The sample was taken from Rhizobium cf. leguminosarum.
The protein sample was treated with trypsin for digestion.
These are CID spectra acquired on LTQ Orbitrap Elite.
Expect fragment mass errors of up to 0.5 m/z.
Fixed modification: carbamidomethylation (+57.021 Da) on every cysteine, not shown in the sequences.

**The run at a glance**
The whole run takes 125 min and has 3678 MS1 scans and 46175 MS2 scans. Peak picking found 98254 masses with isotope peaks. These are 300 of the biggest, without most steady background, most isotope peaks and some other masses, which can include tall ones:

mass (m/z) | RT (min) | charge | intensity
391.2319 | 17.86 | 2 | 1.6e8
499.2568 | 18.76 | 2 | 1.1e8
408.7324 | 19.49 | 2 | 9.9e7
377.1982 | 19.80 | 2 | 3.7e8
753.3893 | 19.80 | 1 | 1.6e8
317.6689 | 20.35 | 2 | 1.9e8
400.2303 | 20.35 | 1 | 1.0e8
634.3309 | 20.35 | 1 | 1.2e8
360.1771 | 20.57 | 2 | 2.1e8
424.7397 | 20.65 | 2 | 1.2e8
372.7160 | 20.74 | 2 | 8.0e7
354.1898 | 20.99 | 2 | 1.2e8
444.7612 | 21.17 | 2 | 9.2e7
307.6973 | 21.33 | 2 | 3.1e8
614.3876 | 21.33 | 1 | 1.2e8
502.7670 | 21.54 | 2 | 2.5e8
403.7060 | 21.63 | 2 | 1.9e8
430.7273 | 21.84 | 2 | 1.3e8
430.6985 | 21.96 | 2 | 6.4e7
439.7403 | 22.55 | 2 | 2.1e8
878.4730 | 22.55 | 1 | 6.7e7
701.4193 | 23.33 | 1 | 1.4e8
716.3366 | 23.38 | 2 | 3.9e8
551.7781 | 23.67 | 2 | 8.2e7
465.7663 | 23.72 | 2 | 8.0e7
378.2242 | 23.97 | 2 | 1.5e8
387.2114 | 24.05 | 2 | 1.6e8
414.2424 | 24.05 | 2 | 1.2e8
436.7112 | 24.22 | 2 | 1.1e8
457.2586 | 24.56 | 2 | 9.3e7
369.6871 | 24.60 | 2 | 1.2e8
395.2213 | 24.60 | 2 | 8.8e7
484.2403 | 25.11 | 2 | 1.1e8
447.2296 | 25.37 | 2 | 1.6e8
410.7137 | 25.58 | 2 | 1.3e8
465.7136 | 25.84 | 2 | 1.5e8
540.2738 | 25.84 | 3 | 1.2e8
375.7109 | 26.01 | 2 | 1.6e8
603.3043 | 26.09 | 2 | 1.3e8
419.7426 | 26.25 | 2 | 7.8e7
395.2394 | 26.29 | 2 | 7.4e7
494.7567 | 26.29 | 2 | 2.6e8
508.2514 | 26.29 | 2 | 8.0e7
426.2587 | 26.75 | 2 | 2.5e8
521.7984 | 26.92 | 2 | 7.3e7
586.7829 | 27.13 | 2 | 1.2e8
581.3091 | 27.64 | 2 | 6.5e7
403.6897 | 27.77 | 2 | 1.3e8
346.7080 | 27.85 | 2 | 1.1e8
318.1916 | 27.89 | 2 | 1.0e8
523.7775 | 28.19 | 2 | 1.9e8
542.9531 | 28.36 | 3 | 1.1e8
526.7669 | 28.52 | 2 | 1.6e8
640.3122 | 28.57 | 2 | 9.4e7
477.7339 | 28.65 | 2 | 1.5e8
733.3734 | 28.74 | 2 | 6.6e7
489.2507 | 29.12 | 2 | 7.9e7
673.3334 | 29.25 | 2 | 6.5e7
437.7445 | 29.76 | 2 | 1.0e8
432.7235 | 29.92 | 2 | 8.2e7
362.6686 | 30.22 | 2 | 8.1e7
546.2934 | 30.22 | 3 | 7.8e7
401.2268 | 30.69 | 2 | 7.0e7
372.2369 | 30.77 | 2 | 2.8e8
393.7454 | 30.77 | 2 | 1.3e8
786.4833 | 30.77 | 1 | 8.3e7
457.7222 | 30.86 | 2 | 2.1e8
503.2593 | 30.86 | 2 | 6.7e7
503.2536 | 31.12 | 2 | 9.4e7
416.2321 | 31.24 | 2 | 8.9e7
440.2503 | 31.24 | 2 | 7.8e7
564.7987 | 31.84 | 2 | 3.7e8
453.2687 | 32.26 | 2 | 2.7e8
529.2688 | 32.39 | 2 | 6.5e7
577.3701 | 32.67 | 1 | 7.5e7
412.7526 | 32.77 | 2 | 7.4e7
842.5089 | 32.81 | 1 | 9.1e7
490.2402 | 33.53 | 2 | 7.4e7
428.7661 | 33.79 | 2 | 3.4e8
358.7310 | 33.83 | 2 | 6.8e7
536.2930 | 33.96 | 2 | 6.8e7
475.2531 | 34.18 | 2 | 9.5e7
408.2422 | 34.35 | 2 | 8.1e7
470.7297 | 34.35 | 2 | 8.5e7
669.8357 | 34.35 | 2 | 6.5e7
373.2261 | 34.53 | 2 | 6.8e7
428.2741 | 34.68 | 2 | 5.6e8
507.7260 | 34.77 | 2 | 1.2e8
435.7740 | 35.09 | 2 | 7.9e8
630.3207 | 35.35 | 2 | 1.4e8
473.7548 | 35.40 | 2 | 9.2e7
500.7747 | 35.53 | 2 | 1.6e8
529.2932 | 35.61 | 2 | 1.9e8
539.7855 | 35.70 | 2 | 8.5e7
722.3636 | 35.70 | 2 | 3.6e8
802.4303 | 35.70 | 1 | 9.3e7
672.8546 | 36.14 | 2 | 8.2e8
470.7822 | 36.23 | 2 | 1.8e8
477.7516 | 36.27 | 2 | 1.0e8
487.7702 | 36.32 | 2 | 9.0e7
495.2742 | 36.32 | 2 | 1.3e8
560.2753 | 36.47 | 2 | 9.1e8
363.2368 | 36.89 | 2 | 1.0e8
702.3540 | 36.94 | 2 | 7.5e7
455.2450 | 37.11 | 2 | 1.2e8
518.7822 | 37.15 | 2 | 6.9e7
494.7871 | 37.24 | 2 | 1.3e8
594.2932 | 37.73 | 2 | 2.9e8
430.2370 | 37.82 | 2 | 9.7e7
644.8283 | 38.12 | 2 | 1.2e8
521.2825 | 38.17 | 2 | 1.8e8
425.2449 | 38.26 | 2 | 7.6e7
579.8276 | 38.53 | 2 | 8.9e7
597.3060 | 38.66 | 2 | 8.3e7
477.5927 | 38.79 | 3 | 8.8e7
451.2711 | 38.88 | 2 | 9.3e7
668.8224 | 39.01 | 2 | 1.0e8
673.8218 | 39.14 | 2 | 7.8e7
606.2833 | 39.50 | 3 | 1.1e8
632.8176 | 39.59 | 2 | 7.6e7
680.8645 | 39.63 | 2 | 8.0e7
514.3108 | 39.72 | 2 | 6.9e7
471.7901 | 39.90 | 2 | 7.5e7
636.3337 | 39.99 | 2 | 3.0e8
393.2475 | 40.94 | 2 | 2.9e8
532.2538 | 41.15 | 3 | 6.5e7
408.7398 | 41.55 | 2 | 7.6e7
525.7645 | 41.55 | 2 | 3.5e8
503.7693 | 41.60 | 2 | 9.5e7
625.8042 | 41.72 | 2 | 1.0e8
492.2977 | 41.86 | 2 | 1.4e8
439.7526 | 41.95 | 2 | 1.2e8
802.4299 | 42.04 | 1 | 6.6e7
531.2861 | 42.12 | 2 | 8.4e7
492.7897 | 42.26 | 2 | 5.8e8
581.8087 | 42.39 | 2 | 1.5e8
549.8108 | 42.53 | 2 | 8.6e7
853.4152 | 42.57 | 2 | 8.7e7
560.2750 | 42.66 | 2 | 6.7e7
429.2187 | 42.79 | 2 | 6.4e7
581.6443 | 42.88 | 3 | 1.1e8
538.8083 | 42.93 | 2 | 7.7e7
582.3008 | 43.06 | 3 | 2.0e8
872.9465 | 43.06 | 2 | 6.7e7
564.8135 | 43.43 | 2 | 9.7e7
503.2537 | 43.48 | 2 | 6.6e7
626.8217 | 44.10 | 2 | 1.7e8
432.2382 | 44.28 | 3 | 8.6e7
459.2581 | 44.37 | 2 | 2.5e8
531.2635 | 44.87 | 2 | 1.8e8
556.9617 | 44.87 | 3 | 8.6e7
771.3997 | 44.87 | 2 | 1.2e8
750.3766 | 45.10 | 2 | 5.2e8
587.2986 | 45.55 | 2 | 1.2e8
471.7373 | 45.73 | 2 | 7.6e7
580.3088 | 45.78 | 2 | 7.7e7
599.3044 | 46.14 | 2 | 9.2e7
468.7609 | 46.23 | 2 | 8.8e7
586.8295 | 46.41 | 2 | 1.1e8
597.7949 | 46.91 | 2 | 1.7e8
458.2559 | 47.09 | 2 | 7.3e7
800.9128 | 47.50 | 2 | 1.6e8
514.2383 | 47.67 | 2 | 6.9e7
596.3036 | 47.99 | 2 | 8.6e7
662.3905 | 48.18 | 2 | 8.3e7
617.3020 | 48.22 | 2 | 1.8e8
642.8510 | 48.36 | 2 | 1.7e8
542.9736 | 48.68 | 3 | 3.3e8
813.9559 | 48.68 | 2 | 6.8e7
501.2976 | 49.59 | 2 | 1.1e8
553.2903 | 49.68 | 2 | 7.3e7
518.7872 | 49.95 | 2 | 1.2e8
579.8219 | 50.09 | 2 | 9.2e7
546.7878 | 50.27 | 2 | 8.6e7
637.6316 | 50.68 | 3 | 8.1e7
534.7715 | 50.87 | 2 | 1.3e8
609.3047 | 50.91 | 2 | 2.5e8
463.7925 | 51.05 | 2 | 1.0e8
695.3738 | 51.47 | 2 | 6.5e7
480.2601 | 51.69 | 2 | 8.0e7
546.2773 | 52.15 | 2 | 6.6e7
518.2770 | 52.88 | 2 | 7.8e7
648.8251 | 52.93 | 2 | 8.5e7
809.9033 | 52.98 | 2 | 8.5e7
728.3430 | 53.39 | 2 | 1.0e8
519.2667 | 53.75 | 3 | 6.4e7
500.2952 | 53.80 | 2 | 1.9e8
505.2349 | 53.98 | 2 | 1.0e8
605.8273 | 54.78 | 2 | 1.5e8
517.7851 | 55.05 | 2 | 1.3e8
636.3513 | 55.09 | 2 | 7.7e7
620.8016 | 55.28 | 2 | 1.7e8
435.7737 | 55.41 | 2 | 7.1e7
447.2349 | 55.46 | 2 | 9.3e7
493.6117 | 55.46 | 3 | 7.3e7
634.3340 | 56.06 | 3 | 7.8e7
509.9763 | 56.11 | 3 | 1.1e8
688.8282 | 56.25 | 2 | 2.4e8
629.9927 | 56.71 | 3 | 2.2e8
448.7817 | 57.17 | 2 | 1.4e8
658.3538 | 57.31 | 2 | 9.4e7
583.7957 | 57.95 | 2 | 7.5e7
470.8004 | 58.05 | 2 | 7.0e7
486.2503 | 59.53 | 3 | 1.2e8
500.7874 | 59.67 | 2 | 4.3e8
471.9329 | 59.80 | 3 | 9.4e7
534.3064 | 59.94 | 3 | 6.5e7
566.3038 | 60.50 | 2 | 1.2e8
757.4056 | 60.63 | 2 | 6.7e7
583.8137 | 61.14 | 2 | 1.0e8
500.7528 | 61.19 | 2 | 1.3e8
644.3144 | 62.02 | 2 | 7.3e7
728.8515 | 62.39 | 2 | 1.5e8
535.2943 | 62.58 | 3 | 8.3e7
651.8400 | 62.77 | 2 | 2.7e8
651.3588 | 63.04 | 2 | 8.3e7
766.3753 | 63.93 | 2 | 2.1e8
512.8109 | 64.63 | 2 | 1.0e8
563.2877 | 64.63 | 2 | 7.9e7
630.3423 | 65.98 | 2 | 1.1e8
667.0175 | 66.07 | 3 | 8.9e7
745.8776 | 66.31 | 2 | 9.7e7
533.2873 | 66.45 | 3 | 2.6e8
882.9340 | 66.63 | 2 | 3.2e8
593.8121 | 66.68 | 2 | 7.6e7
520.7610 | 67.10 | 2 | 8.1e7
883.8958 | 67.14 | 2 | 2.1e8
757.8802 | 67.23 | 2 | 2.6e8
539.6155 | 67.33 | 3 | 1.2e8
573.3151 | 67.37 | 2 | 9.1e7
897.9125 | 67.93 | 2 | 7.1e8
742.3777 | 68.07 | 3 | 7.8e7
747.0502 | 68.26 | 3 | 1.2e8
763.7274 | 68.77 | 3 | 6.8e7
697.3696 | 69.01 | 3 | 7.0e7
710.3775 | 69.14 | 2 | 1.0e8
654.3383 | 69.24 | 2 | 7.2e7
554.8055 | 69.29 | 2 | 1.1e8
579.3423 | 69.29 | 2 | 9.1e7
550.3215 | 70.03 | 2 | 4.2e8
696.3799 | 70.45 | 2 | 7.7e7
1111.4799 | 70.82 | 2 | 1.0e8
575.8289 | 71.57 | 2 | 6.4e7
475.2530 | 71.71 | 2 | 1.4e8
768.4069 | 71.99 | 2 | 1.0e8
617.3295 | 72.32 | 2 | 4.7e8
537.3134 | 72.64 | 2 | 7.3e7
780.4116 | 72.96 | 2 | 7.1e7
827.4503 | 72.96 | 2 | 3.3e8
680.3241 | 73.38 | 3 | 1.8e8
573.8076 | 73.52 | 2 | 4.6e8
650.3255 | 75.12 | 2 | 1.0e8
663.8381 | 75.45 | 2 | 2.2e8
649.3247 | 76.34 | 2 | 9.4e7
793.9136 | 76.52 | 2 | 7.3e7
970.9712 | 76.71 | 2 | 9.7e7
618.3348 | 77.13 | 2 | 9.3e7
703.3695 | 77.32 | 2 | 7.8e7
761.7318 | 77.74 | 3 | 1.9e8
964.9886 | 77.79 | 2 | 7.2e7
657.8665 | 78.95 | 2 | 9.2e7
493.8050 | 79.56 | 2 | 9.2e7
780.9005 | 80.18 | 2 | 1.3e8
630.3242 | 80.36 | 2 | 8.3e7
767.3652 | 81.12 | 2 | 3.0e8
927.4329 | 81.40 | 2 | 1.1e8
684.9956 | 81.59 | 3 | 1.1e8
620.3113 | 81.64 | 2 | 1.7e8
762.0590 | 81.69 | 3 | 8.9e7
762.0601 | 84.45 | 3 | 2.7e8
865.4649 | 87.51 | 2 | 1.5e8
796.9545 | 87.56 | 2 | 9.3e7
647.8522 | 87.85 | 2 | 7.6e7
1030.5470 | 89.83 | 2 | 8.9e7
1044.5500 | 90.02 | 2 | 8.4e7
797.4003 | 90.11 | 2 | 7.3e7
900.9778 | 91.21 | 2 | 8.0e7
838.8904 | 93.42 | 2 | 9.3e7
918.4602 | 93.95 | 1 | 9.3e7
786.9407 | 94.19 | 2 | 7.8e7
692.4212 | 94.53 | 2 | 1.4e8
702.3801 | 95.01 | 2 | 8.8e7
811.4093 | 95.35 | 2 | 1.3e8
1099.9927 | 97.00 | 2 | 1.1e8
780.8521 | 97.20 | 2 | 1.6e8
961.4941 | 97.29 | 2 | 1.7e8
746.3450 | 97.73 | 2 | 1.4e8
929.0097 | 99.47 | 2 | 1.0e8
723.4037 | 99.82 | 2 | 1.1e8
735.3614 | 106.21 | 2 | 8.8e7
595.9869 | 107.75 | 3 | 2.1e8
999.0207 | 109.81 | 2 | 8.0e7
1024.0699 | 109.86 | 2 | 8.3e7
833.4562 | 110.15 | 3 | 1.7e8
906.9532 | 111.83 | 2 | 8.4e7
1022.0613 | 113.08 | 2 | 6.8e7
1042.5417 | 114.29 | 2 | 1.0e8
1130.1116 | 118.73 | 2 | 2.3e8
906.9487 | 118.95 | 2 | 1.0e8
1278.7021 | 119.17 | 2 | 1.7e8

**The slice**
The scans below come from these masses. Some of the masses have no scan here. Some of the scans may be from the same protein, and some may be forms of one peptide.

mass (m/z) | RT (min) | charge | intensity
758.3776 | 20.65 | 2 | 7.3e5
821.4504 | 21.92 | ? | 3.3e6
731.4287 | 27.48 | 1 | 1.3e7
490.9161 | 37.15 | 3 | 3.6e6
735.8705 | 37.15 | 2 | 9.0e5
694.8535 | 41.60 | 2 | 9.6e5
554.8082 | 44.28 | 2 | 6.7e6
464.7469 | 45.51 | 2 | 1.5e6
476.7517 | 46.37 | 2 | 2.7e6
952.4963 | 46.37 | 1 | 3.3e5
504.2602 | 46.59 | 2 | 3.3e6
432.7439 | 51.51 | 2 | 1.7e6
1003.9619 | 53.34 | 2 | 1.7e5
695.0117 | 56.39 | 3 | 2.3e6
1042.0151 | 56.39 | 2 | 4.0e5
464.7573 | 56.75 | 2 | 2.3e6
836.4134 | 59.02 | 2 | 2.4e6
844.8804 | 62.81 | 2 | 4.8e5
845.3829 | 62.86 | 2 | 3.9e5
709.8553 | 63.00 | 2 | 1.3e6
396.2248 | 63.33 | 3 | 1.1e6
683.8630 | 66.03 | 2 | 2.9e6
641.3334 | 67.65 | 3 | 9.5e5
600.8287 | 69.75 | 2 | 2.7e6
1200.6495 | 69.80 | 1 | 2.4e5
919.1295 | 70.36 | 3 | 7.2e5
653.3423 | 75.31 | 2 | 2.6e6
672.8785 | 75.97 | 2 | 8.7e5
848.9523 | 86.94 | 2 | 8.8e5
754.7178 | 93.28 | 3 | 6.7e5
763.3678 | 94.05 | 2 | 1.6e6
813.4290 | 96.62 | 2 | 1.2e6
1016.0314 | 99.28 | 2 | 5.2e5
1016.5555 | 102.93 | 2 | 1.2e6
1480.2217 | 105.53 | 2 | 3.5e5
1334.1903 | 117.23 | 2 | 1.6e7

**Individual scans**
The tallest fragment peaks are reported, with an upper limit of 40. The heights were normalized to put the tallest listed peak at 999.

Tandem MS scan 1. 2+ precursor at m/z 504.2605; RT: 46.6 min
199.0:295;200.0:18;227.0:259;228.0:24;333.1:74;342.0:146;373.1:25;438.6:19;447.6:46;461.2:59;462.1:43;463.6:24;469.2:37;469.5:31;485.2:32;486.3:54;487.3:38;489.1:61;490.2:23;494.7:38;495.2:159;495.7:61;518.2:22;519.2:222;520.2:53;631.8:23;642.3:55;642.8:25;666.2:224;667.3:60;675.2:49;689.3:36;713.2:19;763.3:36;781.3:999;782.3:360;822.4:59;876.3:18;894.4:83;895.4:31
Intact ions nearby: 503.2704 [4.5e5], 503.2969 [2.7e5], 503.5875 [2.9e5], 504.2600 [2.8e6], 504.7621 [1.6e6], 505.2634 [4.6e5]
Call: ILDFGEGTR - 99%
From: UvrABC system protein A (uvrA, A0A179BFN2, Rhizobium leguminosarum)
Peak assignments: 781.3 y_7; 782.3 y_7 13C; 199.0 a_2; 227.0 b_2; 666.2 y_6; 519.2 y_5; 495.2 p-H2O^2; 342.0 b_3; 894.4 y_8; 333.1 y_3; 489.1 b_4; 667.3 y_6 13C; 461.2 a_4; 520.2 y_5 13C; 675.2 b_6; 447.6 y_8^2; 763.3 y_7-H2O; 895.4 y_8 13C; 490.2 b_4 13C; 518.2 a_5; 876.3 y_8-H2O

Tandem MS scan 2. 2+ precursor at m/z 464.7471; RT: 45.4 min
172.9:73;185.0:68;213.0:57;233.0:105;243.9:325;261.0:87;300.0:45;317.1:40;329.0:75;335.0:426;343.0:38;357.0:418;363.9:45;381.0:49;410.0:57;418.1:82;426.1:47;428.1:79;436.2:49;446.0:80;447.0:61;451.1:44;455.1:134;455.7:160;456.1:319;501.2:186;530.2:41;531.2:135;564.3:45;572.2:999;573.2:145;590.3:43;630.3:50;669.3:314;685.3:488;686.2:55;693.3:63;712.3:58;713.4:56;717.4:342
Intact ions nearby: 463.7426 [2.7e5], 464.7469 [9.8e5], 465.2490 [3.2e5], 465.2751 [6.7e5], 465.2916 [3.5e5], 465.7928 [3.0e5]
Call: DGAIAPWAK - 95%
From: UvrABC system protein A (uvrA, A0A179BFN2, Rhizobium leguminosarum)
Peak assignments: 572.2 y_5; 685.3 y_6; 357.0 b_4; 243.9 b_3; 456.1 p-H2O^2; 501.2 y_4; 573.2 y_5 13C; 428.1 b_5; 172.9 b_2; 693.3 b_7-H2O; 410.0 b_5-H2O; 686.2 y_6 13C

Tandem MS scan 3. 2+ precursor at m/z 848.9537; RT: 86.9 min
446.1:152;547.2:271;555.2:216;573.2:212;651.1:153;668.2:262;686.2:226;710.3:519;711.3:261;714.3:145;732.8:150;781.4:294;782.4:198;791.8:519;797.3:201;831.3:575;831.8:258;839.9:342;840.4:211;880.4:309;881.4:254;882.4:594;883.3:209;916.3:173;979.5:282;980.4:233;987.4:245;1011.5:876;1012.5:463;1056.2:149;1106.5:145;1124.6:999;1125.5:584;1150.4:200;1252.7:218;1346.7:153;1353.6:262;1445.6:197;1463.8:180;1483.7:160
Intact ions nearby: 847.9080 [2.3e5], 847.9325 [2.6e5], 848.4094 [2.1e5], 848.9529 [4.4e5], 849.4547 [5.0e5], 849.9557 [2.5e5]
Call: TLETQLETAYTIVSK - 99%
From: Flagellin (B5P46_06255, A0A4Q1UAD1, Rhizobium leguminosarum)
Peak assignments: 1124.6 y_10; 1011.5 y_9; 882.4 y_8; 1125.5 y_10 13C; 710.3 y_6; 1012.5 y_9 13C; 839.9 p-H2O^2; 781.4 y_7; 547.2 y_5; 668.2 b_6-H2O; 1353.6 y_12; 711.3 y_6 13C; 987.4 b_9; 686.2 b_6; 1252.7 y_11; 555.2 b_5-H2O; 573.2 b_5; 883.3 y_8 13C; 797.3 b_7-H2O; 1150.4 b_10; 916.3 b_8; 446.1 y_4; 1106.5 y_10-H2O

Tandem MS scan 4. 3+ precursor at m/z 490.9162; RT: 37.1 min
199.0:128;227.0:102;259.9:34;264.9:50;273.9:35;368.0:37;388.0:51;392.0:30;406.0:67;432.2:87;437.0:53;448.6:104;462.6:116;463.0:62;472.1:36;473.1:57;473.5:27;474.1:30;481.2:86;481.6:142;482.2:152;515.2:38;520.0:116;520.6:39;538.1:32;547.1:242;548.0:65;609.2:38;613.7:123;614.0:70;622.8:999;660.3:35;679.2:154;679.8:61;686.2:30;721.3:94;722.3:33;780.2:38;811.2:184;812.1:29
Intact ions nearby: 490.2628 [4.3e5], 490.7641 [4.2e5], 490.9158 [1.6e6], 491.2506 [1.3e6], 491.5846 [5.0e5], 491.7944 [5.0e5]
Call: IIGGHDSMIDGTVR - 90%
From: DUF4410 domain-containing protein (ELI03_27355, A0A4Q8XRZ4, Rhizobium leguminosarum)
Peak assignments: 622.8 y_12^2; 547.1 y_5; 811.2 b_8; 679.2 y_13^2; 199.0 a_2; 613.7 y_12-H2O^2; 520.0 b_10^2; 462.6 b_9^2; 227.0 b_2; 432.2 y_4; 406.0 b_8^2; 548.0 y_5 13C; 660.3 y_6; 812.1 b_8 13C

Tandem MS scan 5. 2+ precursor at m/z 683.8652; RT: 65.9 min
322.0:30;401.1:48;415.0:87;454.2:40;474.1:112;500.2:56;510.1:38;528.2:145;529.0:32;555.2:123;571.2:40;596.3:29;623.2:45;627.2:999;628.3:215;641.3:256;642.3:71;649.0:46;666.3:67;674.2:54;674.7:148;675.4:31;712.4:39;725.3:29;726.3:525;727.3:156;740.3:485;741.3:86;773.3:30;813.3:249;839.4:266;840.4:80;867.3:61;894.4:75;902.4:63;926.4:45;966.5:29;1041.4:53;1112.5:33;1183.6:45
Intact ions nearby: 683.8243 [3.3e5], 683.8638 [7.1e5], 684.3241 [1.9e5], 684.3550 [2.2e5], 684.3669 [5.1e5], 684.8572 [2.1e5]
Call: IDADLIVPEPER - 90%
From: UvrABC system protein A (uvrA, A0A179BFN2, Rhizobium leguminosarum)
Peak assignments: 627.2 y_5; 726.3 y_6; 740.3 b_7; 839.4 y_7; 641.3 b_6; 628.3 y_5 13C; 727.3 y_6 13C; 674.7 p-H2O^2; 528.2 b_5; 415.0 b_4; 741.3 b_7 13C; 840.4 y_7 13C; 642.3 b_6 13C; 500.2 a_5; 401.1 y_3; 623.2 b_6-H2O; 712.4 a_7; 510.1 b_5-H2O; 529.0 b_5 13C; 966.5 b_9

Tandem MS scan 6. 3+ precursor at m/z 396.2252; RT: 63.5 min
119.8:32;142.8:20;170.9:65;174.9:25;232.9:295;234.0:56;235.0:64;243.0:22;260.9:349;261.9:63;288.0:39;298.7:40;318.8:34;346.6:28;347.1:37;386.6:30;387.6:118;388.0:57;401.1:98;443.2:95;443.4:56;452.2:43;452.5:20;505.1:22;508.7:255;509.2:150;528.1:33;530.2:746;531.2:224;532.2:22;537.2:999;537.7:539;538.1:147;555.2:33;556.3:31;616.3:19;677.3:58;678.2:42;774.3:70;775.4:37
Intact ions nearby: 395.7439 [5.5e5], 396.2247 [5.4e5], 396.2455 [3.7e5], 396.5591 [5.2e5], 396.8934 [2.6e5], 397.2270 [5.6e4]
Call: IGLEPFHFVK - 99%
From: Probable peptidoglycan glycosyltransferase FtsW (A4U53_15070, A0A179BYQ5, Rhizobium leguminosarum)
Peak assignments: 537.2 y_9^2; 530.2 y_4; 508.7 y_8^2; 531.2 y_4 13C; 387.6 y_6^2; 443.2 y_7-H2O^2; 774.3 y_6; 677.3 y_5; 452.2 y_7^2; 775.4 y_6 13C

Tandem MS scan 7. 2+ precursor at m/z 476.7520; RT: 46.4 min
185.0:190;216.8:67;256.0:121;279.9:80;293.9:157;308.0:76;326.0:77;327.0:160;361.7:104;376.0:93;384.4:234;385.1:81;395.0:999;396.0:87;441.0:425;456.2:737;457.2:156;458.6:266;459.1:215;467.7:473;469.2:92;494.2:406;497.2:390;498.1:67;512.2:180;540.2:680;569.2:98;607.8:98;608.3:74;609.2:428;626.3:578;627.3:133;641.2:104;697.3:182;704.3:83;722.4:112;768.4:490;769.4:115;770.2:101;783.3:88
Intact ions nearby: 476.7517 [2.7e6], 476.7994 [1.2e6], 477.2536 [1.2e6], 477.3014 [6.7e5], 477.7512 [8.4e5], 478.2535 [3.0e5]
Call: ETLDVTFK - 85%
Peak assignments: 395.0 y_3; 540.2 b_5-H2O; 467.7 p-H2O^2; 609.2 y_5; 494.2 y_4; 459.1 b_4; 293.9 y_2; 722.4 y_6; 361.7 y_6^2; 641.2 b_6-H2O; 396.0 y_3 13C; 704.3 y_6-H2O; 326.0 b_3-H2O

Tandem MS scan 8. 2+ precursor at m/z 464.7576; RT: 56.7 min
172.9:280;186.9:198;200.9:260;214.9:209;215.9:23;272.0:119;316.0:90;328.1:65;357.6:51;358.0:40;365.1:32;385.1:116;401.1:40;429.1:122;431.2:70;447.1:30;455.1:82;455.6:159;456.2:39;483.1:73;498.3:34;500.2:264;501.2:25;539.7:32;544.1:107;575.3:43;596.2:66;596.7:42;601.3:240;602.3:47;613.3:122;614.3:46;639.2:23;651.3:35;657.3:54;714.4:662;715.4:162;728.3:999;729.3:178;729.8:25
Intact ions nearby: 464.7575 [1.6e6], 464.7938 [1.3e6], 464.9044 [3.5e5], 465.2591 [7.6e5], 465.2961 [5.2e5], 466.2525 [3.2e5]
Call: SIDLDLPR - 99%
From: UvrABC system protein A (uvrA, A0A179BFN2, Rhizobium leguminosarum)
Peak assignments: 728.3 y_6; 172.9 a_2; 500.2 y_4; 200.9 b_2; 729.3 y_6 13C; 455.6 p-H2O^2; 613.3 y_5; 429.1 b_4; 272.0 y_2; 385.1 y_3; 544.1 b_5; 316.0 b_3; 483.1 y_4-NH3; 596.2 y_5-NH3; 657.3 b_6; 614.3 y_5 13C; 401.1 a_4; 501.2 y_4 13C; 639.2 b_6-H2O

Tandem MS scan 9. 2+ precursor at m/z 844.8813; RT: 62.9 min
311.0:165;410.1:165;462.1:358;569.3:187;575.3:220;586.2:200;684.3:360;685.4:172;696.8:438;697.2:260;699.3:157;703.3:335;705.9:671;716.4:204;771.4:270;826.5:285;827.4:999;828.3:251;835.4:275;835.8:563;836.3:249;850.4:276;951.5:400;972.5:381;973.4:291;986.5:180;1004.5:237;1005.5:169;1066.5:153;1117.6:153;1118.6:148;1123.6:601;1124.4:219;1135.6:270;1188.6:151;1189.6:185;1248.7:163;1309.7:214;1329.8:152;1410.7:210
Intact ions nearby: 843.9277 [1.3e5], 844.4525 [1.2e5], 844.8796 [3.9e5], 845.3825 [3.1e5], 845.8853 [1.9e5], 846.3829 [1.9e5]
Call: FMTGEGDTFQIDTAR - 99%
From: Probable peptidoglycan glycosyltransferase FtsW (A4U53_15070, A0A179BYQ5, Rhizobium leguminosarum)
Peak assignments: 705.9 y_13^2; 1123.6 y_10; 835.8 p-H2O^2; 696.8 y_13-H2O^2; 951.5 y_8; 462.1 y_4; 703.3 y_6; 850.4 y_7; 771.4 y_14^2; 575.3 y_5; 1124.4 y_10 13C; 1309.7 y_12; 1410.7 y_13; 986.5 b_9; 1066.5 y_9

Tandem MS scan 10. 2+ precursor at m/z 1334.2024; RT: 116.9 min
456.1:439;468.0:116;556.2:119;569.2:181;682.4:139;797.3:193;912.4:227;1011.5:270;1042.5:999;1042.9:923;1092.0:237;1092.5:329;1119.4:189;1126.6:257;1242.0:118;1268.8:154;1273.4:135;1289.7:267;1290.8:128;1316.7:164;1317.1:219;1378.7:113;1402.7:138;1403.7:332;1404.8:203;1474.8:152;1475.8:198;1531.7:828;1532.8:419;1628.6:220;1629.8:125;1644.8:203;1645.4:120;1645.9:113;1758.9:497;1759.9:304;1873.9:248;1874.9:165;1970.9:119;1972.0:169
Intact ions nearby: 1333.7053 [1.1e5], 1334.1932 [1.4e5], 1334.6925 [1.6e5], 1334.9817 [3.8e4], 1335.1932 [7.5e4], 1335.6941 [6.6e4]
Call: no reliable match

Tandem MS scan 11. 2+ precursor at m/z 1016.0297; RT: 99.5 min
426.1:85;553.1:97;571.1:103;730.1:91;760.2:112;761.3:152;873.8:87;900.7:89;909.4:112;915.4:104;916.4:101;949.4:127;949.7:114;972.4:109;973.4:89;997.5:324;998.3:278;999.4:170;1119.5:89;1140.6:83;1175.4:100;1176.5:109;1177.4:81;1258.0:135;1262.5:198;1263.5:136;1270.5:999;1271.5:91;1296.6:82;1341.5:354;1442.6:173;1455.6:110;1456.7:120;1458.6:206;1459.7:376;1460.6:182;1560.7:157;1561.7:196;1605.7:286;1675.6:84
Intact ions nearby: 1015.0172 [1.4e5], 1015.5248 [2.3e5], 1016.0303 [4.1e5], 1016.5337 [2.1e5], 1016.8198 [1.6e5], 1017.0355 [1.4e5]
Call: AQLIYTAPQEFFFTQVK - 90%
From: Sec-independent protein translocase protein TatC (tatC, A0AAJ3A8A8, Rhizobium laguerreae)
Peak assignments: 1270.5 y_10; 1341.5 y_11; 1605.7 y_13; 1262.5 b_11; 1442.6 y_12; 761.3 b_7; 1263.5 b_11 13C; 571.1 b_5-H2O; 916.4 y_7; 1271.5 y_10 13C; 426.1 b_4

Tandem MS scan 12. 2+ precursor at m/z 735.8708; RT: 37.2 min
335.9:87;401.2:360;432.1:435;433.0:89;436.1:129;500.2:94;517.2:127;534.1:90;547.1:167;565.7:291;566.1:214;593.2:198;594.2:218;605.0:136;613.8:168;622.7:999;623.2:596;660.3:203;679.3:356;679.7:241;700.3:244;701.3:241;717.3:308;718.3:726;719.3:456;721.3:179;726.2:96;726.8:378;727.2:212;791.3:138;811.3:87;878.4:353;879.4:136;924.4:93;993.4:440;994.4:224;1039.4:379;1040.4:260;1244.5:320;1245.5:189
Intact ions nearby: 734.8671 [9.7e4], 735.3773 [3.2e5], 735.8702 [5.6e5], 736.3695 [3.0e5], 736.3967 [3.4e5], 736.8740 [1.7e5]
The same neutral mass as scan 4, at another charge and at about the same time. The peaks in common include scan 4's b_8, y_4, y_5, y_6, y_12^2 and y_13^2.
Call: IIGGHDSMIDGTVR - 99%
From: DUF4410 domain-containing protein (ELI03_27355, A0A4Q8XRZ4, Rhizobium leguminosarum)
Peak assignments: 622.7 y_12^2; 993.4 y_9; 432.1 y_4; 1039.4 b_10; 726.8 p-H2O^2; 679.3 y_13^2; 878.4 y_8; 1244.5 y_12; 565.7 y_10^2; 1040.4 b_10 13C; 994.4 y_9 13C; 594.2 y_11^2; 660.3 y_6; 593.2 b_6; 1245.5 y_12 13C; 613.8 y_12-H2O^2; 547.1 y_5; 791.3 y_7; 879.4 y_8 13C; 924.4 b_9; 433.0 y_4 13C; 811.3 b_8

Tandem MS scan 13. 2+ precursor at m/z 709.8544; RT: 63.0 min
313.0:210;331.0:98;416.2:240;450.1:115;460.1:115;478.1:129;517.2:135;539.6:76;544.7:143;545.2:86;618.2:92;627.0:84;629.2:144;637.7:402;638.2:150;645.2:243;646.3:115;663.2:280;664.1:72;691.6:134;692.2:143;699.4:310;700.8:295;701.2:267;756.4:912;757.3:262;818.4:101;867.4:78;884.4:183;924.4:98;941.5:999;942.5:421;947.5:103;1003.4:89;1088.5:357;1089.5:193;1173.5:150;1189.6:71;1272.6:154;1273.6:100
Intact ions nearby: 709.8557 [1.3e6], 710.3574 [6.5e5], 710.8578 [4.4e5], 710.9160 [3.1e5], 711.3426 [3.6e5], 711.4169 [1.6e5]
Call: GSWFGQGPGEGIVK - 99%
From: Probable peptidoglycan glycosyltransferase FtsW (A4U53_15070, A0A179BYQ5, Rhizobium leguminosarum)
Peak assignments: 941.5 y_10; 756.4 y_8; 942.5 y_10 13C; 637.7 y_12^2; 1088.5 y_11; 699.4 y_7; 700.8 p-H2O^2; 663.2 b_6; 757.3 y_8 13C; 645.2 b_6-H2O; 416.2 y_4; 1089.5 y_11 13C; 884.4 y_9; 1272.6 b_13; 1173.5 b_12; 544.7 y_11^2; 692.2 a_7; 517.2 b_5-H2O; 478.1 b_4; 450.1 a_4; 460.1 b_4-H2O; 1273.6 b_13 13C; 331.0 b_3; 924.4 y_10-NH3; 1003.4 b_10; 867.4 y_9-NH3; 664.1 b_6 13C

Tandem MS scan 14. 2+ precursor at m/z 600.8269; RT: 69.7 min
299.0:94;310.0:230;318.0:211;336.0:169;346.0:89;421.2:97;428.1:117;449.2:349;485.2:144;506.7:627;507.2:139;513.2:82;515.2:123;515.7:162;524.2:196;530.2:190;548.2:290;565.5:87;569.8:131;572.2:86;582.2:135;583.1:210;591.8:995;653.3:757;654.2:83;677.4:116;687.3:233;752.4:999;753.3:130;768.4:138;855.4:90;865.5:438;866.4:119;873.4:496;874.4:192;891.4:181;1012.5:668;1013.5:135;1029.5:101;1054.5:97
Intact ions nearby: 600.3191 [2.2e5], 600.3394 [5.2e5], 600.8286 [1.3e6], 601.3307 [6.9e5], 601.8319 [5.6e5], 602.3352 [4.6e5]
Call: STFLVETLYK - 99%
From: UvrABC system protein A (uvrA, A0A179BFN2, Rhizobium leguminosarum)
Peak assignments: 752.4 y_6; 591.8 p-H2O^2; 653.3 y_5; 1012.5 y_8; 506.7 y_8^2; 873.4 b_8-H2O; 865.5 y_7; 449.2 b_4; 548.2 b_5; 310.0 y_2; 318.0 b_3-H2O; 524.2 y_4; 874.4 b_8-H2O 13C; 530.2 b_5-H2O; 891.4 b_8; 336.0 b_3; 1013.5 y_8 13C; 753.3 y_6 13C; 866.4 y_7 13C; 677.4 b_6; 421.2 a_4; 1054.5 b_9; 654.2 y_5 13C

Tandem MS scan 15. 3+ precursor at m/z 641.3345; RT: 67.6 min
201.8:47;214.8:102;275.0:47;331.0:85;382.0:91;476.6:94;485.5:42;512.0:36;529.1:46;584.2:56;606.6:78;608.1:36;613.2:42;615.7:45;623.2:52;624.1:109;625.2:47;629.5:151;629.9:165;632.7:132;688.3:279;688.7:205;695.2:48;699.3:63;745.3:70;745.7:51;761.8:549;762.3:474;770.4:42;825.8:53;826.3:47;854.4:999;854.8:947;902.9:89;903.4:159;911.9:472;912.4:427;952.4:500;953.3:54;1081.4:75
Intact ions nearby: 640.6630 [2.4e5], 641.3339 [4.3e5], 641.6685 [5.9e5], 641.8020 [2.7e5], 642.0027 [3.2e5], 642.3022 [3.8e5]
Call: VDGQFYEIAEAPVLDKK - 99%
From: UvrABC system protein A (uvrA, A0A179BFN2, Rhizobium leguminosarum)
Peak assignments: 854.4 y_15^2; 761.8 y_13^2; 952.4 b_8; 911.9 y_16^2; 688.3 y_12^2; 214.8 b_2; 476.6 b_8^2; 382.0 b_4-H2O; 902.9 y_16-H2O^2; 699.3 y_6; 584.2 y_5-H2O; 953.3 b_8 13C; 825.8 y_14^2; 275.0 y_2; 529.1 b_5-H2O; 770.4 y_7; 485.5 y_9^2; 512.0 b_9^2

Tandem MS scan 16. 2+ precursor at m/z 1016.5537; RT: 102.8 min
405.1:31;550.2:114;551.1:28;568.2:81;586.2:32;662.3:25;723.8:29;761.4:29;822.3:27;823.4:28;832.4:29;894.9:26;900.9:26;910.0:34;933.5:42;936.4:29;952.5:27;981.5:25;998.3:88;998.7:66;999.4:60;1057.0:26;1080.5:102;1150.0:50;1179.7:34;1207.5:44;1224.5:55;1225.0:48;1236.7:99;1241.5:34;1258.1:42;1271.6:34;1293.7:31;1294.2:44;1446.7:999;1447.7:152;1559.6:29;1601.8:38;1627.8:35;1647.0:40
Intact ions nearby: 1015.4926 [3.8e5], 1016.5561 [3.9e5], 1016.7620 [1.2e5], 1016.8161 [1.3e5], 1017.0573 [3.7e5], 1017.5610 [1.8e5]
Call: NVTASIPLGVFTAVTGVSGGGK - 99%
From: UvrABC system protein A (uvrA, A0A179BFN2, Rhizobium leguminosarum)
Peak assignments: 1446.7 y_16; 1447.7 y_16 13C; 1080.5 y_12; 1236.7 y_14; 568.2 b_6-H2O; 933.5 y_11; 1647.0 y_18; 1627.8 b_17; 1271.6 b_13; 1179.7 y_13; 910.0 y_20^2; 586.2 b_6; 405.1 y_5; 832.4 y_10; 723.8 y_16^2; 761.4 y_9; 952.5 b_10; 662.3 y_8

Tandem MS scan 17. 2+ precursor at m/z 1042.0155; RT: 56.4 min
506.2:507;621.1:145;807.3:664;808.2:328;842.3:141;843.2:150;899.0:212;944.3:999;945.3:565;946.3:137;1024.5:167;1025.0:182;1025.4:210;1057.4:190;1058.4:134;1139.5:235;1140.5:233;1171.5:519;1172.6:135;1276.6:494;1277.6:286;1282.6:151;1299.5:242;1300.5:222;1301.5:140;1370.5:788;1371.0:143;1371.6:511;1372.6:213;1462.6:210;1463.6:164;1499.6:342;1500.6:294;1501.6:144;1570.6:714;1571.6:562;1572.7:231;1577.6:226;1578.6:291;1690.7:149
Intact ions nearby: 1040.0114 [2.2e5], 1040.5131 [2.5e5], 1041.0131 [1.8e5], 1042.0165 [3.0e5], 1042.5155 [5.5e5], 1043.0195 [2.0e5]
Call: TGQLIAEAQNIHGEDLSMR - 99%
From: DUF4410 domain-containing protein (ELI03_27355, A0A4Q8XRZ4, Rhizobium leguminosarum)
Peak assignments: 944.3 y_8; 1370.5 y_12; 1570.6 y_14; 807.3 y_7; 945.3 y_8 13C; 1571.6 y_14 13C; 1171.5 y_10; 506.2 y_4; 1276.6 b_12; 1499.6 y_13; 808.2 y_7 13C; 1500.6 y_13 13C; 1277.6 b_12 13C; 1299.5 y_11; 1139.5 b_11; 1577.6 b_15; 1300.5 y_11 13C; 899.0 y_16^2; 1462.6 b_14; 1057.4 y_9; 1463.6 b_14 13C; 1282.6 y_11-NH3; 1690.7 b_16; 621.1 y_5; 842.3 y_15^2; 1172.6 y_10 13C; 1058.4 y_9 13C

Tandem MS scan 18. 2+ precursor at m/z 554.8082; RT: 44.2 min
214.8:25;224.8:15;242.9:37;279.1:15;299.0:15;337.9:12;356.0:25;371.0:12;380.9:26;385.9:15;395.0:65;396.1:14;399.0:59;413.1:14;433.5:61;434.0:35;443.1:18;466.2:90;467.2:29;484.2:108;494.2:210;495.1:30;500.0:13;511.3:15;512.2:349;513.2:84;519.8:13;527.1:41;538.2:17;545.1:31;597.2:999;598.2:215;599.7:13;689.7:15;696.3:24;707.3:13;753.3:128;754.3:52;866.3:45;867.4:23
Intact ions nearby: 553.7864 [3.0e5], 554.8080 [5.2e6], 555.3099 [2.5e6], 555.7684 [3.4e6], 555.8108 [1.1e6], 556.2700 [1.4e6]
Call: ELIGVPGGPNR - 99%
From: DUF4410 domain-containing protein (ELI03_27355, A0A4Q8XRZ4, Rhizobium leguminosarum)
Peak assignments: 597.2 y_6; 512.2 b_5; 598.2 y_6 13C; 494.2 b_5-H2O; 753.3 y_8; 484.2 a_5; 513.2 b_5 13C; 395.0 b_4-H2O; 433.5 y_9^2; 754.3 y_8 13C; 866.3 y_9; 242.9 b_2; 495.1 b_5-H2O 13C; 356.0 b_3; 696.3 y_7; 867.4 y_9 13C; 443.1 y_4; 396.1 b_4-H2O 13C

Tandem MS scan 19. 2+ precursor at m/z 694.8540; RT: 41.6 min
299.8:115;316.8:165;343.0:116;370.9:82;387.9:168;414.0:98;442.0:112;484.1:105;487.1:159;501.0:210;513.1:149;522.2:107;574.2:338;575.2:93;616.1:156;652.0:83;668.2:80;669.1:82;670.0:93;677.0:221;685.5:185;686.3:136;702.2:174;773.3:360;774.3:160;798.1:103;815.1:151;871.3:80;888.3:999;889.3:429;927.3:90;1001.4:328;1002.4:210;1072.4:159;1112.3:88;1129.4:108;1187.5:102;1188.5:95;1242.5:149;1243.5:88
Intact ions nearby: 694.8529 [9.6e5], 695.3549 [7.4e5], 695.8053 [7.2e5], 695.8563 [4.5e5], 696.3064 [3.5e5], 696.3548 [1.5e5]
Call: SNDALDAQSNIIK - 99%
From: Flagellin (B5P46_06255, A0A4Q1UAD1, Rhizobium leguminosarum)
Peak assignments: 888.3 y_8; 889.3 y_8 13C; 773.3 y_7; 574.2 y_5; 1001.4 y_9; 1002.4 y_9 13C; 501.0 b_5; 702.2 y_6; 387.9 b_4; 316.8 b_3; 774.3 y_7 13C; 1072.4 y_10; 487.1 y_4; 616.1 b_6; 815.1 b_8; 1242.5 b_12; 299.8 b_3-NH3; 1129.4 b_11; 484.1 b_5-NH3; 798.1 b_8-NH3; 1187.5 y_11; 1188.5 y_11 13C; 575.2 y_5 13C; 670.0 b_7-NH3; 1112.3 b_11-NH3; 1243.5 b_12 13C; 669.1 b_7-H2O; 370.9 b_4-NH3; 871.3 y_8-NH3

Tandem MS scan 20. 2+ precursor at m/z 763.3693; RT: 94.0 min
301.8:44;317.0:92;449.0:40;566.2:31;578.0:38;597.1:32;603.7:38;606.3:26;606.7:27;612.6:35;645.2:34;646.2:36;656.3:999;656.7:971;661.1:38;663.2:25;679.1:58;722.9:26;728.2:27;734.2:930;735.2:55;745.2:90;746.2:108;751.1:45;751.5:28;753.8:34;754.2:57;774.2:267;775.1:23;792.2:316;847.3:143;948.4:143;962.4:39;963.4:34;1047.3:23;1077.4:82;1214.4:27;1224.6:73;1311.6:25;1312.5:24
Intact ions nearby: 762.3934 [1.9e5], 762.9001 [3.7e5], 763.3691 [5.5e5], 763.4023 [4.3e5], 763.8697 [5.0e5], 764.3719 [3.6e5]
Call: DWFETLPASFNAK - 99%
From: UvrABC system protein A (uvrA, A0A179BFN2, Rhizobium leguminosarum)
Peak assignments: 734.2 y_7; 792.2 b_6; 774.2 b_6-H2O; 948.4 y_9; 847.3 y_8; 1077.4 y_10; 1224.6 y_11; 679.1 b_5; 754.2 p-H2O^2; 735.2 y_7 13C; 301.8 b_2; 449.0 b_3; 661.1 b_5-H2O; 578.0 b_4; 603.7 y_11-H2O^2; 612.6 y_11^2; 566.2 y_5; 1047.3 b_9; 775.1 b_6-H2O 13C

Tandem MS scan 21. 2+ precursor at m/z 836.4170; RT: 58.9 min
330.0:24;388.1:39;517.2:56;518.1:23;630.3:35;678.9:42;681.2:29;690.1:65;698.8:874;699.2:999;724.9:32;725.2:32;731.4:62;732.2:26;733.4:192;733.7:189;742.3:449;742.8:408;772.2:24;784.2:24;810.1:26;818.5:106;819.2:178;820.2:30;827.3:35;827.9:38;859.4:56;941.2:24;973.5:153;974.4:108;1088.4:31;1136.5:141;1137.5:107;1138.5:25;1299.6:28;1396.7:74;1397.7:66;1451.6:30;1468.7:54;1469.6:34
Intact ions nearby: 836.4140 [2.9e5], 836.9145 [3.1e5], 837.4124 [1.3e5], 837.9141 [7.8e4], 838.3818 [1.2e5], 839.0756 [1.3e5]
Call: STSPYYNQTLEALGK - 50%; else STSPYYNQTLEAIGK - 50%
Leucine and isoleucine cannot be told apart here.
From: UvrABC system protein A (uvrA, A0A179BFN2, Rhizobium leguminosarum)
Peak assignments for the leading candidate: 699.2 b_6; 698.8 y_12^2; 742.3 y_13^2; 733.4 y_13-H2O^2; 973.5 y_9; 1136.5 y_10; 974.4 y_9 13C; 1137.5 y_10 13C; 1396.7 y_12; 1397.7 y_12 13C; 731.4 y_7; 517.2 y_5; 859.4 y_8; 1468.7 b_13; 388.1 y_4; 827.3 p-H2O^2; 630.3 y_6; 1469.6 b_13 13C; 1451.6 b_13-NH3; 681.2 b_6-H2O; 1299.6 y_11; 732.2 y_7 13C; 941.2 b_8

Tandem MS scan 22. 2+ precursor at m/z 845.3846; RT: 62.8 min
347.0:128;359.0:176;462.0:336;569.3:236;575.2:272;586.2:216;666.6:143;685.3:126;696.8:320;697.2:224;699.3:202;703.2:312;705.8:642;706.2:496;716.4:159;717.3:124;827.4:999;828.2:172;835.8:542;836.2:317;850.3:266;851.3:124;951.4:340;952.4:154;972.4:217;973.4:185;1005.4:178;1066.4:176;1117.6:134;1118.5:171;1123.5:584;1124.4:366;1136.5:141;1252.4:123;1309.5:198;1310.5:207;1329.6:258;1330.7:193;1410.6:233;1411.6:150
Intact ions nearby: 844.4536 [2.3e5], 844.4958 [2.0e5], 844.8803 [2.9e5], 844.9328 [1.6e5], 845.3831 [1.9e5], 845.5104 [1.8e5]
Call: FMTGEGDTFQIDTAR as its M+1 isotope - 99%
From: Probable peptidoglycan glycosyltransferase FtsW (A4U53_15070, A0A179BYQ5, Rhizobium leguminosarum)
Peak assignments: 705.8 y_13^2; 1123.5 y_10; 835.8 p-H2O^2; 1124.4 y_10 13C; 951.4 y_8; 462.0 y_4; 696.8 y_13-H2O^2; 703.2 y_6; 575.2 y_5; 850.3 y_7; 1410.6 y_13; 1309.5 y_12; 1066.4 y_9; 952.4 y_8 13C; 1411.6 y_13 13C; 347.0 y_3; 685.3 y_6-H2O; 851.3 y_7 13C; 1252.4 y_11

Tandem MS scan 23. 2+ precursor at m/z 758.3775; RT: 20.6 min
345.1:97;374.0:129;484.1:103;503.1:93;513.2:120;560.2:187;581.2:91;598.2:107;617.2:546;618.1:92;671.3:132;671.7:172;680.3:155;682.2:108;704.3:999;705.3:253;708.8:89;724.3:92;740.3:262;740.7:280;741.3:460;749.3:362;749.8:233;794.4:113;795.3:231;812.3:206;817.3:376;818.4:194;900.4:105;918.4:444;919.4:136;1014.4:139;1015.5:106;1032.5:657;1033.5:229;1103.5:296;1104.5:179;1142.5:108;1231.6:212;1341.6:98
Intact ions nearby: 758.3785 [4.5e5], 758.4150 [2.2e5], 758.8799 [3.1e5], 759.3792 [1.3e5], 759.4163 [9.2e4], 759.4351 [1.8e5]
Call: VGQQANTLSGGEAQR - 99%
From: UvrABC system protein A (uvrA, A0A179BFN2, Rhizobium leguminosarum)
Peak assignments: 704.3 y_7; 1032.5 y_10; 617.2 y_6; 918.4 y_9; 817.3 y_8; 749.3 p-H2O^2; 1103.5 y_11; 705.3 y_7 13C; 795.3 b_8-NH3; 1033.5 y_10 13C; 1231.6 y_12; 812.3 b_8; 818.4 y_8 13C; 560.2 y_5; 1104.5 y_11 13C; 680.3 y_13^2; 1014.4 y_10-H2O; 919.4 y_9 13C; 671.3 a_7 or y_13-H2O^2; 374.0 y_3; 794.4 b_8-H2O; 682.2 b_7-NH3; 1142.5 b_12; 598.2 b_6; 1015.5 y_10-H2O 13C; 900.4 y_9-H2O; 484.1 b_5; 1341.6 b_14 or y_13-H2O; 503.1 y_4; 618.1 y_6 13C; 581.2 b_6-NH3; 708.8 y_14^2

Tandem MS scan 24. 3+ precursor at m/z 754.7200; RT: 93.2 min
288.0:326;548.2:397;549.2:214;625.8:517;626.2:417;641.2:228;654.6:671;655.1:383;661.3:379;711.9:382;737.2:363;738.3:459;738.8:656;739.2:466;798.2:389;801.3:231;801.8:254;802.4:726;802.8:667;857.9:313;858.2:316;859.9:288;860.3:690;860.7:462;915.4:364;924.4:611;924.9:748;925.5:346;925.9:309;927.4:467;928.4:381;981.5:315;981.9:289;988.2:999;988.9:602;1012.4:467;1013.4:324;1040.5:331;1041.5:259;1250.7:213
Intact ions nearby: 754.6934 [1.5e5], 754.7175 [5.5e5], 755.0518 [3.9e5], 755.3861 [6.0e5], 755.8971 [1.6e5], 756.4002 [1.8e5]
Call: [Acetyl]-SGDIEDKPQPLIEHLMELR - 99%
From: Sec-independent protein translocase protein TatC (tatC, A0AAJ3A8A8, Rhizobium laguerreae)
Peak assignments: 988.2 b_17^2; 924.9 y_15^2; 802.4 y_13^2; 860.3 y_14^2; 654.6 y_16^3; 738.8 y_12^2; 625.8 y_10^2; 1012.4 b_9; 927.4 y_7; 548.2 y_4; 798.2 y_6; 711.9 y_18^3; 661.3 y_5; 1040.5 y_8; 288.0 y_2; 1013.4 b_9 13C; 858.2 b_15^2; 981.5 y_16^2; 1041.5 y_8 13C; 801.8 b_14^2; 641.2 b_6-H2O; 1250.7 y_10

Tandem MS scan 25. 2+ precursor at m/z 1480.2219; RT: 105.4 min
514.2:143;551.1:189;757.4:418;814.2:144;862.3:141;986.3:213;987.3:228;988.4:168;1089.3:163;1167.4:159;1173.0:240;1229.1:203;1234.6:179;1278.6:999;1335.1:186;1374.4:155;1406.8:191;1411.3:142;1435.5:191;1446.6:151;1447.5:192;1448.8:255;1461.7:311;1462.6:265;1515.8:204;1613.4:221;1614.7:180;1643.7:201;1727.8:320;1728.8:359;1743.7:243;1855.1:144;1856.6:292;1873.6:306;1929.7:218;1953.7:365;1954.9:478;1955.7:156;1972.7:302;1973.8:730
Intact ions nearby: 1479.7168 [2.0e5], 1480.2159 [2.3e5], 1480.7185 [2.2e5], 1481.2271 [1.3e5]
Call: TADWVLDFGPEGGDGGGEIVATGTPEAIVK as its M+1 isotope - 90%
From: UvrABC system protein A (uvrA, A0A179BFN2, Rhizobium leguminosarum)
Peak assignments: 757.4 y_7; 1953.7 y_21; 1728.8 y_19 13C; 1727.8 y_19; 1873.6 b_19; 1972.7 b_20; 1856.6 y_20; 987.3 b_9-H2O; 1613.4 b_17-H2O or y_17; 986.3 y_10; 988.4 b_9-H2O 13C; 814.2 y_8

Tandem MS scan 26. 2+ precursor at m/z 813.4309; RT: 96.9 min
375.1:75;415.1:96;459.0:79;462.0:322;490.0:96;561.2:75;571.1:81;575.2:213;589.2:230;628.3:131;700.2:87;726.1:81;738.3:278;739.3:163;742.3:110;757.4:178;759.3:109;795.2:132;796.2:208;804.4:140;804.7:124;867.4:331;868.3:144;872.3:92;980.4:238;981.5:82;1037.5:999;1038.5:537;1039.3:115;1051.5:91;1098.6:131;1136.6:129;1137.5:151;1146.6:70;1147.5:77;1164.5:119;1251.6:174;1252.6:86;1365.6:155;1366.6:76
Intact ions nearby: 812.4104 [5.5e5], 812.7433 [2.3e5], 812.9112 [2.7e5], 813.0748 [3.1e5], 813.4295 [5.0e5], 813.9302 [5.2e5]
Call: FLNDVGLEYLSLSR - 99%
From: UvrABC system protein A (uvrA, A0A179BFN2, Rhizobium leguminosarum)
Peak assignments: 1037.5 y_9; 1038.5 y_9 13C; 867.4 y_7; 462.0 y_4; 738.3 y_6; 980.4 y_8; 589.2 b_5; 575.2 y_5; 1251.6 y_11 or b_11; 739.3 y_6 13C; 1365.6 y_12; 868.3 y_7 13C; 804.4 p-H2O^2; 628.3 b_6-H2O; 1136.6 y_10; 1164.5 b_10; 742.3 b_7-NH3; 759.3 b_7; 490.0 b_4; 1051.5 b_9; 981.5 y_8 13C; 571.1 b_5-H2O; 1147.5 b_10-NH3; 1366.6 y_12 13C; 561.2 a_5; 1146.6 b_10-H2O

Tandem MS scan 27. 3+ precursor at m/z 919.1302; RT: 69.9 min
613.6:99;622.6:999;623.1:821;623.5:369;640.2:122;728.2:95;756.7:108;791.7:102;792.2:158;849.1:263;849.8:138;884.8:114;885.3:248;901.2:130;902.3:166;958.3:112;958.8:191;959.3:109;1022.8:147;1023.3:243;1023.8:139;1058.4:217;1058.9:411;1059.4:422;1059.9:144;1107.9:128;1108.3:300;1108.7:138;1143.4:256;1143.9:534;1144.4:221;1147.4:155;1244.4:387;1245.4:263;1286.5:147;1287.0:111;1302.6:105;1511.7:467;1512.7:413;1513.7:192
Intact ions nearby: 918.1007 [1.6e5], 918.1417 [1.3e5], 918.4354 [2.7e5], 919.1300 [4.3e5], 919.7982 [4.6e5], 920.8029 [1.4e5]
Call: LADGLAVAEFADKPLPPEETSAGGSANK - 90%
From: UvrABC system protein A (uvrA, A0A179BFN2, Rhizobium leguminosarum)
Peak assignments: 622.6 y_13^2; 1143.9 y_23^2; 1511.7 b_15; 1512.7 b_15 13C; 1058.9 y_21^2; 1244.4 y_13; 1108.3 y_22^2; 849.1 y_17^2; 1245.4 y_13 13C; 885.3 y_18^2; 1023.3 y_20^2; 958.8 y_19^2; 792.2 y_9; 1147.4 y_12; 1286.5 y_26^2; 640.2 b_7; 756.7 b_15^2 or y_23-H2O^3; 791.7 y_16^2; 728.2 y_15^2

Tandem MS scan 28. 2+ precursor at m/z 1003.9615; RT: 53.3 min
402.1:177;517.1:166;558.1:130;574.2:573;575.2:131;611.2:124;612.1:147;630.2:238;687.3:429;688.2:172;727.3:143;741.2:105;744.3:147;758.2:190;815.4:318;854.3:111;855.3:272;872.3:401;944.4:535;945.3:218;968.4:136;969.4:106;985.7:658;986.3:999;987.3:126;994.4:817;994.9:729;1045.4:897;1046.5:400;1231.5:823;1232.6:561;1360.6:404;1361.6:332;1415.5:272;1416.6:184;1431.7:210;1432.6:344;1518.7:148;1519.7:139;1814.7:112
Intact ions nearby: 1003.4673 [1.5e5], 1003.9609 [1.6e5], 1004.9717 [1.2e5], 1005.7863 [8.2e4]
Call: QASSN[Deamidated]SAEWTEQLGDQVR - 45%; else QASSNSAEWTEQLGDQVR as its M+1 isotope - 40%
The 1 Da shift has two readings: isotope or deamidation.
From: Flagellar motor switch protein FliM (A4U53_31455, A0A179BFY3, Rhizobium leguminosarum)
Peak assignments for the leading candidate: 1045.4 y_9; 1231.5 y_10; 994.9 p-H2O^2; 574.2 y_5; 1232.6 y_10 13C; 944.4 y_8; 687.3 y_6; 1360.6 y_11; 1046.5 y_9 13C; 1361.6 y_11 13C; 815.4 y_7; 1415.5 b_13-H2O; 630.2 b_7-NH3; 1431.7 y_12; 758.2 b_8-H2O; 402.1 y_3; 688.2 y_6 13C; 517.1 y_4; 1518.7 y_13; 1519.7 y_13 13C; 575.2 y_5 13C; 558.1 b_6-H2O; 1814.7 b_17-H2O

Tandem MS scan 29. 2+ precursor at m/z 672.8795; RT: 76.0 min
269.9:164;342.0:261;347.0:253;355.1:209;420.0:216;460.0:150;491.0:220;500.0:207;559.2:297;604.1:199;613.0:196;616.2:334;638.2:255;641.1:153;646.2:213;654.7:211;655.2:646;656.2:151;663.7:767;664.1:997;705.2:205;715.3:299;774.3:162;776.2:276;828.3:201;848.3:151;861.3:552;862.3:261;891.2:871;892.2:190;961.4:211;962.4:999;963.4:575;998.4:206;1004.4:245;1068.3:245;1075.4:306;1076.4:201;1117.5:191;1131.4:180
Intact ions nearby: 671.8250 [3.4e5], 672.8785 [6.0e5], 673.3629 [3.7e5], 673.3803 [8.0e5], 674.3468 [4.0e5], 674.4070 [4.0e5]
Call: VGLLTSQWLAEK - 99%
From: Sec-independent protein translocase protein TatC (tatC, A0AAJ3A8A8, Rhizobium laguerreae)
Peak assignments: 962.4 y_8; 664.1 p-H2O^2; 963.4 y_8 13C; 861.3 y_7; 1075.4 y_9; 862.3 y_7 13C; 347.0 y_3; 646.2 y_5; 355.1 a_4; 998.4 b_9; 1076.4 y_9 13C; 269.9 b_3; 774.3 y_6; 460.0 y_4

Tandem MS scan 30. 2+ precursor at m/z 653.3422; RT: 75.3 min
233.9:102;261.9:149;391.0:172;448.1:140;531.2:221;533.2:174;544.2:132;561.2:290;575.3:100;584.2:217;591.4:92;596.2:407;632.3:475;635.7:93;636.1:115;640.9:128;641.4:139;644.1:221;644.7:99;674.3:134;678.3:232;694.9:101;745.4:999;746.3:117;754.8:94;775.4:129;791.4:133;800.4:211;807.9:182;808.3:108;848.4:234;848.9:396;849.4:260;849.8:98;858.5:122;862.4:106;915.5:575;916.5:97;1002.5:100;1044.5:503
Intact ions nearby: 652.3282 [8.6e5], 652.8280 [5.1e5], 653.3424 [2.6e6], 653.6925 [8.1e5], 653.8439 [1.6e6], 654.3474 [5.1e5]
Call: NFEGIITNLER - 99%
From: UvrABC system protein A (uvrA, A0A179BFN2, Rhizobium leguminosarum)
Peak assignments: 745.4 y_6; 915.5 y_8; 1044.5 y_9; 632.3 y_5; 596.2 y_10^2; 561.2 b_5; 644.1 p-H2O^2; 531.2 y_4; 533.2 a_5; 391.0 b_3; 261.9 b_2; 448.1 b_4; 674.3 b_6; 544.2 b_5-NH3; 775.4 b_7; 858.5 y_7; 746.3 y_6 13C; 1002.5 b_9; 916.5 y_8 13C

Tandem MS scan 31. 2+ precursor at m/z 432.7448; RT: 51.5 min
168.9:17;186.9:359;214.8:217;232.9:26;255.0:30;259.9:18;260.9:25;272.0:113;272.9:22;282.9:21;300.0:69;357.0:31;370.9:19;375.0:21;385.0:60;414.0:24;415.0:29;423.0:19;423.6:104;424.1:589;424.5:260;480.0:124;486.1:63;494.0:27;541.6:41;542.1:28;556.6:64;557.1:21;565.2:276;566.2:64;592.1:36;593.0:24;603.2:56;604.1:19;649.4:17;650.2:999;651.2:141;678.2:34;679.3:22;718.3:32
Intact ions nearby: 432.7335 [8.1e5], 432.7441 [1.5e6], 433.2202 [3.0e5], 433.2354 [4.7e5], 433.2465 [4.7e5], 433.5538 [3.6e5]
Call: DVGLGYIK - 99%
From: UvrABC system protein A (uvrA, A0A179BFN2, Rhizobium leguminosarum)
Peak assignments: 650.2 y_6; 186.9 a_2; 424.5 p-NH3^2; 214.8 b_2; 651.2 y_6 13C; 480.0 y_4; 272.0 b_3; 423.6 p-H2O^2; 385.0 b_4; 718.3 b_7; 423.0 y_3

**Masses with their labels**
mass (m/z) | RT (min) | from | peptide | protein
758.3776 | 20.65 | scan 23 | VGQQANTLSGGEAQR | uvrA
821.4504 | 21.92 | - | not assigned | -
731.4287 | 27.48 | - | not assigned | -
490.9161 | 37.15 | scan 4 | IIGGHDSMIDGTVR | DUF4410 domain-containing protein (A0A4Q8XRZ4)
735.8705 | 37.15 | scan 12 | IIGGHDSMIDGTVR | DUF4410 domain-containing protein (A0A4Q8XRZ4)
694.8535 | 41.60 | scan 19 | SNDALDAQSNIIK | Flagellin (A0A4Q1UAD1)
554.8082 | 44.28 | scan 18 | ELIGVPGGPNR | DUF4410 domain-containing protein (A0A4Q8XRZ4)
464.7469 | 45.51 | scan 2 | DGAIAPWAK | uvrA
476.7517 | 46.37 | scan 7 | ETLDVTFK | -
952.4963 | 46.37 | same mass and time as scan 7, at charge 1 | ETLDVTFK | -
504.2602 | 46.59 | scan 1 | ILDFGEGTR | uvrA
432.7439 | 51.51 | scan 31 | DVGLGYIK | uvrA
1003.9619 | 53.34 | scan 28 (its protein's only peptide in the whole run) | QASSN[Deamidated]SAEWTEQLGDQVR (uncertain) | Flagellar motor switch protein FliM (A0A179BFY3) (rests on one peptide)
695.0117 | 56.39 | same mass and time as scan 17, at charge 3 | TGQLIAEAQNIHGEDLSMR | DUF4410 domain-containing protein (A0A4Q8XRZ4)
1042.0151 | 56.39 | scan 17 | TGQLIAEAQNIHGEDLSMR | DUF4410 domain-containing protein (A0A4Q8XRZ4)
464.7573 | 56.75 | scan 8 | SIDLDLPR | uvrA
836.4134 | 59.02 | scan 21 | STSPYYNQTLEALGK (I or L uncertain) | uvrA
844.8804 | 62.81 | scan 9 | FMTGEGDTFQIDTAR | Probable peptidoglycan glycosyltransferase FtsW (A0A179BYQ5)
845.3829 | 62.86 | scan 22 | FMTGEGDTFQIDTAR as its M+1 isotope | Probable peptidoglycan glycosyltransferase FtsW (A0A179BYQ5)
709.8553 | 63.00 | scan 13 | GSWFGQGPGEGIVK | Probable peptidoglycan glycosyltransferase FtsW (A0A179BYQ5)
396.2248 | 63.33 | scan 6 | IGLEPFHFVK | Probable peptidoglycan glycosyltransferase FtsW (A0A179BYQ5)
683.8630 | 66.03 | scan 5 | IDADLIVPEPER | uvrA
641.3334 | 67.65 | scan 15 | VDGQFYEIAEAPVLDKK | uvrA
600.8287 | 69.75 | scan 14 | STFLVETLYK | uvrA
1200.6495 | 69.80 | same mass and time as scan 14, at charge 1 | STFLVETLYK | uvrA
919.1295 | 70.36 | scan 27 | LADGLAVAEFADKPLPPEETSAGGSANK | uvrA
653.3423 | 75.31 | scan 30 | NFEGIITNLER | uvrA
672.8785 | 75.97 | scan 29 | VGLLTSQWLAEK | tatC
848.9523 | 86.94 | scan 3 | TLETQLETAYTIVSK | Flagellin (A0A4Q1UAD1)
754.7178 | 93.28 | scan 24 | [Acetyl]-SGDIEDKPQPLIEHLMELR | tatC
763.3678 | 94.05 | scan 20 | DWFETLPASFNAK | uvrA
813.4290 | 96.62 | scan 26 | FLNDVGLEYLSLSR | uvrA
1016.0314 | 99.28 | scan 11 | AQLIYTAPQEFFFTQVK | tatC
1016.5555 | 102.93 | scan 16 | NVTASIPLGVFTAVTGVSGGGK | uvrA
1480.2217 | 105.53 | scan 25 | TADWVLDFGPEGGDGGGEIVATGTPEAIVK as its M+1 isotope | uvrA
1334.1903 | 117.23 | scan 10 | not assigned | -

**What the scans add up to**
- Scans 1, 2, 5, 8, 14, 15, 16, 20, 21, 23, 25, 26, 27, 30 and 31: 15 peptides of UvrABC system protein A (uvrA, A0A179BFN2, Rhizobium leguminosarum). These scans cover residues 19-26, 142-150, 182-198, 230-257, 310-321, 325-348, 393-403, 461-473, 491-504, 647-678, 836-858 and 918-947 of its 973 residues.
- Scans 3 and 19: 2 peptides of Flagellin (B5P46_06255, A0A4Q1UAD1, Rhizobium leguminosarum). These scans cover residues 294-306 and 326-340 of its 350 residues.
- Scans 4, 12, 17 and 18: 3 peptides of DUF4410 domain-containing protein (ELI03_27355, A0A4Q8XRZ4, Rhizobium leguminosarum). These scans cover residues 75-85, 104-117 and 123-141 of its 184 residues.
- Scans 6, 9, 13 and 22: 3 peptides of Probable peptidoglycan glycosyltransferase FtsW (A4U53_15070, A0A179BYQ5, Rhizobium leguminosarum). These scans cover residues 47-56, 221-235 and 241-254 of its 384 residues.
- Scans 11, 24 and 29: 3 peptides of Sec-independent protein translocase protein TatC (tatC, A0AAJ3A8A8, Rhizobium laguerreae). These scans cover residues 2-20, 66-82 and 196-207 of its 275 residues.